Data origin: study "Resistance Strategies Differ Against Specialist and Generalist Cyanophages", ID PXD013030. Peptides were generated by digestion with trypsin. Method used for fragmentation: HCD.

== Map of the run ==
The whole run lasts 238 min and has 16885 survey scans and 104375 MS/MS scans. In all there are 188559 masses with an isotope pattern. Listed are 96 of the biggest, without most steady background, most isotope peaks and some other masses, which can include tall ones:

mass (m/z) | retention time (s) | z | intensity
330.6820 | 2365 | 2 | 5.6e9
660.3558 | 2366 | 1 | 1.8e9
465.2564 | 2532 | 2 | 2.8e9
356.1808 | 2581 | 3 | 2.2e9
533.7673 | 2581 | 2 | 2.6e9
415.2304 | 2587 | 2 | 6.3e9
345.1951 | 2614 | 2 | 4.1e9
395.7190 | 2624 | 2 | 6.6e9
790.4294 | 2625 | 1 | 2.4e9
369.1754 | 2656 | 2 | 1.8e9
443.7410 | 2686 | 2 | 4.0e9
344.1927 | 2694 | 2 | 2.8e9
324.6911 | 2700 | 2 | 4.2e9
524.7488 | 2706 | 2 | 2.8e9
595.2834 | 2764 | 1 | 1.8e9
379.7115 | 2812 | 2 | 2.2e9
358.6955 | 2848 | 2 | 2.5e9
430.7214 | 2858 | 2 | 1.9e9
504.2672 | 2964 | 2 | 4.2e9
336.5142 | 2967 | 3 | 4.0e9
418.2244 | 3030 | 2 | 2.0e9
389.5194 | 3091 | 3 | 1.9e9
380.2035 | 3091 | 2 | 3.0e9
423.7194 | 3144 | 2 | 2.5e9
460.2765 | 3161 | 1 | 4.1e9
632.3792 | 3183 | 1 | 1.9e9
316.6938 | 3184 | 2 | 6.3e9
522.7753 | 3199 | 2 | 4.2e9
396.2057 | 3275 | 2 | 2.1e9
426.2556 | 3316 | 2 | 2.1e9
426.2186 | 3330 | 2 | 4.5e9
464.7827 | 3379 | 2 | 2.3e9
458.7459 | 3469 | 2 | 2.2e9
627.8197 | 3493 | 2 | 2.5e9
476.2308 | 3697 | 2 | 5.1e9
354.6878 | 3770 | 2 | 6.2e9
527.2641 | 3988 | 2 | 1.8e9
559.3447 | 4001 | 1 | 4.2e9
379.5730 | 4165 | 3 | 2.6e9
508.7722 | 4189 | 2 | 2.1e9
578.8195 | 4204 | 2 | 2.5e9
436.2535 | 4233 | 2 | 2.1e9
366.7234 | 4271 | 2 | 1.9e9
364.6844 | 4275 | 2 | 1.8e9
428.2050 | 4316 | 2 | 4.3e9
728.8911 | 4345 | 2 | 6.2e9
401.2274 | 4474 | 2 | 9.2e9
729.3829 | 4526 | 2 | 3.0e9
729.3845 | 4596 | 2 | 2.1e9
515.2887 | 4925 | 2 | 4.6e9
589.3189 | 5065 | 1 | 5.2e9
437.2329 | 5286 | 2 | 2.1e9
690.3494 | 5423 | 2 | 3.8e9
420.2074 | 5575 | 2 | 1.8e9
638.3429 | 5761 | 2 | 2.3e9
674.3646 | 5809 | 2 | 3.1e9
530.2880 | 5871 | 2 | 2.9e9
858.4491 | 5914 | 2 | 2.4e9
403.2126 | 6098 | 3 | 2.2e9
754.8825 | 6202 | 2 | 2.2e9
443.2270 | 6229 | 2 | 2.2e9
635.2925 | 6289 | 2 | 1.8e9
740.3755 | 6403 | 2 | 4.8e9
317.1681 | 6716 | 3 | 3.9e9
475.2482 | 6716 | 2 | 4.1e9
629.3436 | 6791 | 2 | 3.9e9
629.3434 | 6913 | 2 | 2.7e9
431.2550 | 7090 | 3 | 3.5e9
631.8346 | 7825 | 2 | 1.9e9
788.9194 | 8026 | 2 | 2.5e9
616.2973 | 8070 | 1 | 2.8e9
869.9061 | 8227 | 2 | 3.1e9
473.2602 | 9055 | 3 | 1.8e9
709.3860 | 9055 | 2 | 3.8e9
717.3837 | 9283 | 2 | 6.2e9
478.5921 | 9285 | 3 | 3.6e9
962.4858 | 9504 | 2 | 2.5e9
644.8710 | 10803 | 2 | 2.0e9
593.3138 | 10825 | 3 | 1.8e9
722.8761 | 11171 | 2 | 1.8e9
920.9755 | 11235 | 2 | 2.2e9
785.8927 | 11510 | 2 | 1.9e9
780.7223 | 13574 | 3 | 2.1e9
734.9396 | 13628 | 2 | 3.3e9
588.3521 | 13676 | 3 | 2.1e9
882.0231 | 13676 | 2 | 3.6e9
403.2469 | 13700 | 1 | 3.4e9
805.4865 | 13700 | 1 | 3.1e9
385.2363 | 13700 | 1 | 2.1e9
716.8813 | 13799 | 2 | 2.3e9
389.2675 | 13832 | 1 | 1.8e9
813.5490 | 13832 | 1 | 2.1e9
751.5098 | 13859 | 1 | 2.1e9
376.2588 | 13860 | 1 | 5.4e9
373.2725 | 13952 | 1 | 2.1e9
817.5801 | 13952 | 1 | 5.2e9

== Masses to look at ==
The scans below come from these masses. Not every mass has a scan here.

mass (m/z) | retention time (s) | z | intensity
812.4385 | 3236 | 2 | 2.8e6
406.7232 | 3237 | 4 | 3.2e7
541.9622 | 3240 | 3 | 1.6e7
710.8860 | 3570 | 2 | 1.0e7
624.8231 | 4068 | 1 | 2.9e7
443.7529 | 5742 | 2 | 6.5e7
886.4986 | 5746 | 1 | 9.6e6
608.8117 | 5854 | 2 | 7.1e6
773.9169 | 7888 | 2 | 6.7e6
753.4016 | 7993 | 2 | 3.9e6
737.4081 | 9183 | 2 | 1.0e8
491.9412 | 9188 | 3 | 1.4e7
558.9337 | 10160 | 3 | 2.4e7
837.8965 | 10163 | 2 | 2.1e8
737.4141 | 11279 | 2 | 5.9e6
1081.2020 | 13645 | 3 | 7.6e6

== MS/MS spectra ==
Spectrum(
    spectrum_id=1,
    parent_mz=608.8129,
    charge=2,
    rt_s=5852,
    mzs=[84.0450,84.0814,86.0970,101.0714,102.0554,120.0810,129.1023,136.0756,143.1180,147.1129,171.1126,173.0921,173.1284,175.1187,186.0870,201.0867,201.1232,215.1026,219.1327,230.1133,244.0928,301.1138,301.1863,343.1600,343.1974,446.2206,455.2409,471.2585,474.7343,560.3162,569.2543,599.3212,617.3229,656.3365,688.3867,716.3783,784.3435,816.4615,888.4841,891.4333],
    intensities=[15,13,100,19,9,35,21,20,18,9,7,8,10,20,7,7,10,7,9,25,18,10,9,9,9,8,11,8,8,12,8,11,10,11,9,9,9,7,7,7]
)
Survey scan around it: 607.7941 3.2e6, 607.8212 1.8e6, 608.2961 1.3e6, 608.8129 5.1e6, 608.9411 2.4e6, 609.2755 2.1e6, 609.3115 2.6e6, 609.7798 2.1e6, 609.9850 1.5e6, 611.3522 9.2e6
Assignments: [(219.1327, "y2 +LS"), (230.1133, "b2 +TQ"), (343.1974, "b3 +L"), (471.2585, "b4 +Q"), (656.3365, "b6 +GQ"), (201.1232, "y2-H2O"), (343.1600, "int(QVD)"), (84.0450, "imm Q-NH3"), (86.0970, "imm L/I"), (101.0714, "imm Q")]
Suggested sequence: TQLQGQVDQLS (confidence 0.99)

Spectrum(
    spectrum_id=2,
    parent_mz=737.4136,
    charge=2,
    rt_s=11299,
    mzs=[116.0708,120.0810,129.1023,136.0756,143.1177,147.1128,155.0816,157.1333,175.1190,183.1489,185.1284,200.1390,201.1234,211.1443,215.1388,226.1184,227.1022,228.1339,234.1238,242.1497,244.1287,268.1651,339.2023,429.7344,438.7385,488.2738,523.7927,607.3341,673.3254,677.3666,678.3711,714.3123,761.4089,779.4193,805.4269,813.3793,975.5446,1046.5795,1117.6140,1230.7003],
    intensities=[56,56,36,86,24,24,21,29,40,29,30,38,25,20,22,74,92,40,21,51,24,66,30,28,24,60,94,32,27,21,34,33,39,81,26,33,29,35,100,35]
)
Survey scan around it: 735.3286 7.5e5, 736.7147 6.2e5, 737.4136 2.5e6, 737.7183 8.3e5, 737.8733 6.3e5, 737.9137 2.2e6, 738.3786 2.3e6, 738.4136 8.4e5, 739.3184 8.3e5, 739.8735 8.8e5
Assignments: [(116.0708, "y1 +P"), (244.1287, "y2 +Q"), (607.3341, "b5"), (678.3711, "b6 +A"), (779.4193, "b7 +T"), (438.7385, "b8++ +P"), (975.5446, "b9 +V"), (488.2738, "b9++"), (1046.5795, "b10 +A"), (523.7927, "b10++"), (1117.6140, "b11 +A"), (1230.7003, "b12 +I"), (226.1184, "y2-H2O"), (227.1022, "y2-NH3"), (339.2023, "y3-H2O"), (761.4089, "b7-H2O"), (429.7344, "b8-H2O++"), (157.1333, "int(IA-CO)"), (185.1284, "int(IA)"), (242.1497, "int(IQ)"), (268.1651, "int(PVA)")]
Suggested sequence: HGWLIATPVAAIQP (confidence 0.99)

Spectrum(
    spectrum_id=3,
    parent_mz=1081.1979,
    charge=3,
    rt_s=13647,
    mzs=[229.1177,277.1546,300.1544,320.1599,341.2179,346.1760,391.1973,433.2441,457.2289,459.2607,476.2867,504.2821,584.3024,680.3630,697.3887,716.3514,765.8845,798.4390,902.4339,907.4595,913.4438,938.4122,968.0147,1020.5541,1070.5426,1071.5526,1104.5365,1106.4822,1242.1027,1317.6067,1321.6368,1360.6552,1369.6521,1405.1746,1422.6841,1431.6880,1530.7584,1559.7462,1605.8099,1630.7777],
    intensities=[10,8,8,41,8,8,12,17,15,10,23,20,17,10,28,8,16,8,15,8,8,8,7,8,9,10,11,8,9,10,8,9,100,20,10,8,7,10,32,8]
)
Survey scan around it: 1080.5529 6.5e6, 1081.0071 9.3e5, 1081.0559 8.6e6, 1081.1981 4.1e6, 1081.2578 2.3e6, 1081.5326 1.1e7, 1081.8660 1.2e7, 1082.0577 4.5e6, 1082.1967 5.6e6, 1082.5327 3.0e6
Assignments: [(907.4595, "y8"), (1020.5541, "y9 +I"), (1422.6841, "y13"), (1559.7462, "y14 +H"), (1630.7777, "y15 +A"), (1242.1027, "y23++"), (1369.6521, "y26++ +PSA"), (1405.1746, "y27++ +A"), (320.1599, "b3 +GVY"), (433.2441, "b4 +L"), (504.2821, "b5 +A"), (1360.6552, "y26-H2O++"), (476.2867, "a5"), (229.1177, "int(DI)"), (277.1546, "int(YL)"), (300.1544, "int(ADI)")]
Suggested sequence: GVYLAPSAFEAGFTSLAHSEADIEATVNAFR (confidence 0.90)

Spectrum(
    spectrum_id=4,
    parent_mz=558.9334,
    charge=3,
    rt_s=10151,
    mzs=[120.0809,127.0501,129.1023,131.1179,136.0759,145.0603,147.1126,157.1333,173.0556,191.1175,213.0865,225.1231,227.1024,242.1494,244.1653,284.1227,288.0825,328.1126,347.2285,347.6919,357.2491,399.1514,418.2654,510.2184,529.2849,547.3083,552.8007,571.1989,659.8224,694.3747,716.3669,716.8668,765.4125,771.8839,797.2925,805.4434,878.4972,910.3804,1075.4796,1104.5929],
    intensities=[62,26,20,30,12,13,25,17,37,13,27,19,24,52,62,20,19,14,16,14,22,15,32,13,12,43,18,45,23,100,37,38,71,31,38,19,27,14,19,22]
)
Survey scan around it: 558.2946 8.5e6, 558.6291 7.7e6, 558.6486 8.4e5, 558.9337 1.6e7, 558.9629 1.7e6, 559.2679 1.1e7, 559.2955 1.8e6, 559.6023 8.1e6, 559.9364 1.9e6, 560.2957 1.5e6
Assignments: [(147.1126, "y1 +K"), (347.2285, "y3 +SL"), (418.2654, "y4 +A"), (547.3083, "y5 +E"), (694.3747, "y6 +F"), (347.6919, "y6++"), (765.4125, "y7 +A"), (878.4972, "y8 +L"), (1104.5929, "y10 +PE"), (552.8007, "y10++"), (173.0556, "b2 +GD"), (288.0825, "b3 +D"), (571.1989, "b6 +PDA"), (797.2925, "b8 +PE"), (910.3804, "b9 +L"), (129.1023, "y1-H2O"), (145.0603, "a2"), (213.0865, "int(DP)"), (227.1024, "int(PE)"), (284.1227, "int(PDA)"), (328.1126, "int(DDP)"), (399.1514, "int(DPDA)"), (510.2184, "int(PDAPE)"), (120.0809, "imm F")]
Suggested sequence: GDDPDAPELAFEASLK (confidence 0.99)

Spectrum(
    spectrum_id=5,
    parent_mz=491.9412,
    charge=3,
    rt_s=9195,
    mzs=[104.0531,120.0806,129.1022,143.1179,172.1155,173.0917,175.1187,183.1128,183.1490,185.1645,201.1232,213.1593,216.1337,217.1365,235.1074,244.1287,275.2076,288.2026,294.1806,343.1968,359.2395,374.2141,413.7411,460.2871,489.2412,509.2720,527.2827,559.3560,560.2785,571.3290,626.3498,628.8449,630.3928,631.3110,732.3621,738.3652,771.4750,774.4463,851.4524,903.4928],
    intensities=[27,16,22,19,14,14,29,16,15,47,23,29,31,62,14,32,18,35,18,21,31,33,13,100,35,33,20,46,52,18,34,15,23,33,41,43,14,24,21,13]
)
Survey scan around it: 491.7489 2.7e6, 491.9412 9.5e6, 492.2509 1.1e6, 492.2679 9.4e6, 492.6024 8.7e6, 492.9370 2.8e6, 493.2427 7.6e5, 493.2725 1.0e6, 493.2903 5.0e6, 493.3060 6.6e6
Assignments: [(175.1187, "y1 +R"), (288.2026, "y2 +I"), (359.2395, "y3 +A"), (460.2871, "y4 +T"), (559.3560, "y5 +V"), (630.3928, "y6 +A"), (774.4463, "y8 +GS"), (903.4928, "y9 +E"), (213.1593, "b2 +VL"), (571.3290, "b6"), (185.1645, "a2"), (343.1968, "int(AVTA)"), (104.0531, "imm M")]
Suggested sequence: VLMGGLEGSAVTAIR (confidence 0.99)

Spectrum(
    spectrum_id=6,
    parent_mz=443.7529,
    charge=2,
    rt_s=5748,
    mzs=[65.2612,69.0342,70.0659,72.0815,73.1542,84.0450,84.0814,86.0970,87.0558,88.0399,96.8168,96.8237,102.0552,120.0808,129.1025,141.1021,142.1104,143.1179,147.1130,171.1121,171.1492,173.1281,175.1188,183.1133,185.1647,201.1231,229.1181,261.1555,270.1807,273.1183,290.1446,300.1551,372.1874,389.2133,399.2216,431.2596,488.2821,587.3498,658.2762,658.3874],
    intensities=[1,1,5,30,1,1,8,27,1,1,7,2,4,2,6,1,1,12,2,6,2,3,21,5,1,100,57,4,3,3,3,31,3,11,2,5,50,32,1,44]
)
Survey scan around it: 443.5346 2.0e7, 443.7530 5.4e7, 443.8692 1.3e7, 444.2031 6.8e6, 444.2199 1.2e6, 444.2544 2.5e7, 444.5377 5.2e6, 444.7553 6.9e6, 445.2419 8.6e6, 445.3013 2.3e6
Assignments: [(175.1188, "y1 +R"), (290.1446, "y2 +D"), (389.2133, "y3 +V"), (488.2821, "y4 +V"), (587.3498, "y5 +V"), (658.3874, "y6 +A"), (229.1181, "b2 +DL"), (300.1551, "b3 +A"), (399.2216, "b4 +V"), (273.1183, "y2-NH3"), (372.1874, "y3-NH3"), (88.0399, "a1"), (201.1231, "a2"), (143.1179, "int(AV-CO)"), (171.1121, "int(AV)"), (270.1807, "int(AVV)"), (72.0815, "imm V"), (86.0970, "imm L/I")]
Suggested sequence: DLAVVVDR (confidence 0.99)

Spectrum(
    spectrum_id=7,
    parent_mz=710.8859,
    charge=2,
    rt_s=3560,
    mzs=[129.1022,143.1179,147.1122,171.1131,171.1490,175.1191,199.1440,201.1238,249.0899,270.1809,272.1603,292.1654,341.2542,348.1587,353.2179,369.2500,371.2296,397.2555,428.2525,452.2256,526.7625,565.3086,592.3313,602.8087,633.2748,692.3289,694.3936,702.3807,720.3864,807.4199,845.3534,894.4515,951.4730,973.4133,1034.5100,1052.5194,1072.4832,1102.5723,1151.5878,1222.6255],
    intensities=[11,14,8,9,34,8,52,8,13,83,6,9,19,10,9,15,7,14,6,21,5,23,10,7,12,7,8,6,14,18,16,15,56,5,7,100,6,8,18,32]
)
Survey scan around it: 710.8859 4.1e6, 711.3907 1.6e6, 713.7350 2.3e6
Assignments: [(147.1122, "y1 +K"), (592.3313, "y6"), (720.3864, "y8 +GA"), (807.4199, "y9 +S"), (894.4515, "y10 +S"), (951.4730, "y11 +G"), (1052.5194, "y12 +T"), (526.7625, "y12++"), (1151.5878, "y13 +V"), (1222.6255, "y14 +A"), (199.1440, "b2 +VV"), (270.1809, "b3 +A"), (369.2500, "b4 +V"), (129.1022, "y1-H2O"), (1034.5100, "y12-H2O"), (602.8087, "y14-H2O++"), (171.1490, "a2"), (341.2542, "a4"), (143.1179, "int(VA-CO)"), (171.1131, "int(VA)"), (201.1238, "int(VT)"), (272.1603, "int(AVT)"), (371.2296, "int(VAVT)")]
Suggested sequence: VVAVTGSSGAGTSTVK (confidence 0.99)

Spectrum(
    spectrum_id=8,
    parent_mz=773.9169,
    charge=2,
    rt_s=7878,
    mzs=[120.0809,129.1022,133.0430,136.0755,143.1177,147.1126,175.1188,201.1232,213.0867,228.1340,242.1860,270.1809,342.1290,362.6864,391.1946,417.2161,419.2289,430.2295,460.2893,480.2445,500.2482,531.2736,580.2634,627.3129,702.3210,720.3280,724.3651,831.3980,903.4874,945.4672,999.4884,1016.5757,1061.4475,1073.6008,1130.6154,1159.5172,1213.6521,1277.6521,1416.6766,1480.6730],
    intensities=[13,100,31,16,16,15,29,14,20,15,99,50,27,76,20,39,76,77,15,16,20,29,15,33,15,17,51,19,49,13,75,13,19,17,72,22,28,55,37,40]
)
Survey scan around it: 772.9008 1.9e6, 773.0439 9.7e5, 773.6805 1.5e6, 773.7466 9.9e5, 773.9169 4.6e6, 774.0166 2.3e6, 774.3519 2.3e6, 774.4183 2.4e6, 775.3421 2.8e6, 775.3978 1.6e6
Relative to scan 5, this peptide measures about 73.02 Da heavier. The peaks in common include scan 5's y1, y4 and y9.
Assignments: [(175.1188, "y1 +R"), (460.2893, "y4 +TAI"), (903.4874, "y9"), (1016.5757, "y10 +L"), (1073.6008, "y11 +G"), (1130.6154, "y12 +G"), (1277.6521, "y13 +M[Oxidation]"), (270.1809, "b2 +[Carbamidomethyl]-VL"), (417.2161, "b3 +M[Oxidation]"), (1213.6521, "y13-CH4SO"), (129.1022, "a1"), (242.1860, "a2"), (228.1340, "int(GGL)")]
Suggested sequence: [Carbamidomethyl]-VLM[Oxidation]GGLEGSAVTAIR (confidence 0.65) / other (confidence 0.35)

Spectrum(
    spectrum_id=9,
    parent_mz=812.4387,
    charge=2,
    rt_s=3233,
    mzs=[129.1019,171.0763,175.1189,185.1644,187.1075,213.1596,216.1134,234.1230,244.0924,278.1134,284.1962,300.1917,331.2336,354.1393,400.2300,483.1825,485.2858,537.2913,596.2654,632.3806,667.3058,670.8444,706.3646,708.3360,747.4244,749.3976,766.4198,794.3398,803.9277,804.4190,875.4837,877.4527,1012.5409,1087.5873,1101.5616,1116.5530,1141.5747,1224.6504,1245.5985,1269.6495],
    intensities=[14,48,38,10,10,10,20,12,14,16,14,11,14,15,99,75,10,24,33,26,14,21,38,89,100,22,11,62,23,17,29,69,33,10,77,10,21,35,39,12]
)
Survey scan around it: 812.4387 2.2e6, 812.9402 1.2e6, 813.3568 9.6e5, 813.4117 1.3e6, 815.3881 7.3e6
Assignments: [(175.1189, "y1 +R"), (400.2300, "y3 +PQ"), (537.2913, "y4 +H"), (747.4244, "y6 +PL"), (875.4837, "y7 +Q"), (1012.5409, "y8 +H"), (1141.5747, "y9 +E"), (1269.6495, "y10 +Q"), (670.8444, "y11++ +A"), (706.3646, "y12++ +A"), (213.1596, "b2 +LV"), (284.1962, "b3 +A"), (749.3976, "b7"), (877.4527, "b8 +Q"), (1087.5873, "b10 +PL"), (1224.6504, "b11 +H"), (185.1644, "a2"), (803.9277, "p-NH3++")]
Suggested sequence: LVAAQEHQPLHPQR (confidence 0.99)

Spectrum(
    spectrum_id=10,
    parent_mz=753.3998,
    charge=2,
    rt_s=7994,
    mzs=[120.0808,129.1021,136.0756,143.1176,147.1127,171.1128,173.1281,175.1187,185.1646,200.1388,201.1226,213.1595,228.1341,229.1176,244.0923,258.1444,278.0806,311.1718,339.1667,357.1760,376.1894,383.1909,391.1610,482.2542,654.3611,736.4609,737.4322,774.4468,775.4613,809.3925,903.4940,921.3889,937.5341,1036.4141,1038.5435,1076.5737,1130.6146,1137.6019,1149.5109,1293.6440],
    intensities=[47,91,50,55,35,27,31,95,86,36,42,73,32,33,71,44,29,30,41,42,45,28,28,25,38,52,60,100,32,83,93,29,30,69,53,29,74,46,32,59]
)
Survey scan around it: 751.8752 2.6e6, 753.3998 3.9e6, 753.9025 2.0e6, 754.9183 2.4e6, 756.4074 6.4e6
Assignments: [(175.1187, "y1 +R"), (774.4468, "y8"), (903.4940, "y9 +E"), (1130.6146, "y12 +GGL"), (1293.6440, "y13 +M[Dioxidation]"), (213.1595, "b2 +VL"), (376.1894, "b3 +M[Dioxidation]"), (185.1646, "a2"), (228.1341, "int(GGL)"), (258.1444, "int(SAV)"), (278.0806, "int(M[Dioxidation]GG)"), (357.1760, "int(GGLE)"), (391.1610, "int(LM[Dioxidation]GG)")]
Suggested sequence: VLM[Dioxidation]GGLEGSAVTAIR (confidence 0.40) / other (confidence 0.60)

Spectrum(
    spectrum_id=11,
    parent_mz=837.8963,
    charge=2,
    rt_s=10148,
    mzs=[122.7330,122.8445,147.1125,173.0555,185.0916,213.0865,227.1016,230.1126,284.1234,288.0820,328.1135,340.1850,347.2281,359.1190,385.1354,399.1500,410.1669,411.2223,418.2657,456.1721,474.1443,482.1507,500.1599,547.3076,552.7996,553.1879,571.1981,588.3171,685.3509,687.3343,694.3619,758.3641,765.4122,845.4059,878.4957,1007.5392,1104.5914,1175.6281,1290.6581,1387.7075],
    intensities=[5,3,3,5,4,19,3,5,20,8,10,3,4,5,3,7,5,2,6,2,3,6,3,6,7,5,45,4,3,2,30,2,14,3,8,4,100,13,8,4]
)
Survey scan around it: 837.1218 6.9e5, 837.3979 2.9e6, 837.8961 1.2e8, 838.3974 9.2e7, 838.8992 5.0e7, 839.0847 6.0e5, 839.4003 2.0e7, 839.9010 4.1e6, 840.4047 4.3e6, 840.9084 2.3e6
Same neutral mass as scan 4, in a different charge state and at about the same time. Recurring here: that scan's y1, y3, y4, y5, y7, y8, y10 and y10++.
Assignments: [(147.1125, "y1 +K"), (347.2281, "y3 +SL"), (418.2657, "y4 +A"), (547.3076, "y5 +E"), (765.4122, "y7 +AF"), (878.4957, "y8 +L"), (1007.5392, "y9 +E"), (1104.5914, "y10 +P"), (552.7996, "y10++"), (1175.6281, "y11 +A"), (588.3171, "y11++"), (1290.6581, "y12 +D"), (1387.7075, "y13 +P"), (694.3619, "y13++"), (173.0555, "b2 +GD"), (288.0820, "b3 +D"), (385.1354, "b4 +P"), (500.1599, "b5 +D"), (571.1981, "b6 +A"), (685.3509, "y13-H2O++"), (482.1507, "b5-H2O"), (553.1879, "b6-H2O"), (185.0916, "int(DP-CO)"), (213.0865, "int(DP)"), (227.1016, "int(PE)"), (284.1234, "int(PDA)"), (328.1135, "int(DDP)"), (340.1850, "int(PEL)"), (399.1500, "int(DPDA)"), (411.2223, "int(APEL)"), (687.3343, "int(PELAFE)")]
Suggested sequence: GDDPDAPELAFEASLK (confidence 0.99)

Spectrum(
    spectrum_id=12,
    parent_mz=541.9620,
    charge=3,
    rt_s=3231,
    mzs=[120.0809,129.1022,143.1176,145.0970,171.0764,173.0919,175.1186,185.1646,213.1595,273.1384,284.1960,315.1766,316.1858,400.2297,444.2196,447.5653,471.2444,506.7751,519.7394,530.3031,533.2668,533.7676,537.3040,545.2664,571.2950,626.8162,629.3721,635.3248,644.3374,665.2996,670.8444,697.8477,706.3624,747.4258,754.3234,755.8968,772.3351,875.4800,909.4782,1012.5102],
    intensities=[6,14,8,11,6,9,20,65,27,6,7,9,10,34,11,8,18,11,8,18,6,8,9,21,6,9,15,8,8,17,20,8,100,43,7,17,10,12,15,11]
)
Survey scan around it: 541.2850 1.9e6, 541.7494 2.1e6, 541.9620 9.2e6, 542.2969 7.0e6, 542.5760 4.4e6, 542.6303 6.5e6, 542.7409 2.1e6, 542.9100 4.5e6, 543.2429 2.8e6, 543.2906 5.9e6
The same neutral mass as scan 9, at another charge and at about the same time. The peaks in common include scan 9's b2, b3, y1, y3, y6, y7, y11++ and y12++.
Assignments: [(175.1186, "y1 +R"), (400.2297, "y3 +PQ"), (747.4258, "y6 +PLH"), (875.4800, "y7 +Q"), (506.7751, "y8++ +H"), (571.2950, "y9++ +E"), (635.3248, "y10++ +Q"), (670.8444, "y11++ +A"), (447.5653, "y11+++"), (706.3624, "y12++ +A"), (471.2444, "y12+++"), (755.8968, "y13++ +V"), (213.1595, "b2 +LV"), (284.1960, "b3 +A"), (626.8162, "y10-NH3++"), (697.8477, "y12-NH3++"), (185.1646, "a2")]
Suggested sequence: LVAAQEHQPLHPQR (confidence 0.99)

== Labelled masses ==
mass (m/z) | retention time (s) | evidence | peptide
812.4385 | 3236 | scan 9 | LVAAQEHQPLHPQR
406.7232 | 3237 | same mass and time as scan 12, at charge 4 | LVAAQEHQPLHPQR
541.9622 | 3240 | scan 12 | LVAAQEHQPLHPQR
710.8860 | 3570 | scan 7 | VVAVTGSSGAGTSTVK
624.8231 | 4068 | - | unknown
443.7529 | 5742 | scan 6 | DLAVVVDR
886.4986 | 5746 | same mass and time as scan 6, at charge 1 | DLAVVVDR
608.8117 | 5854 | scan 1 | TQLQGQVDQLS
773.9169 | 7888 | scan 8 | [Carbamidomethyl]-VLM[Oxidation]GGLEGSAVTAIR (uncertain)
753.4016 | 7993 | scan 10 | VLM[Dioxidation]GGLEGSAVTAIR (only a guess)
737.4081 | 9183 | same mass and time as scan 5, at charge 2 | VLMGGLEGSAVTAIR
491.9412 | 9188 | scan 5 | VLMGGLEGSAVTAIR
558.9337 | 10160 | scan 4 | GDDPDAPELAFEASLK
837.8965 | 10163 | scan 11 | GDDPDAPELAFEASLK
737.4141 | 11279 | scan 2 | HGWLIATPVAAIQP
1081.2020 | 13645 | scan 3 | GVYLAPSAFEAGFTSLAHSEADIEATVNAFR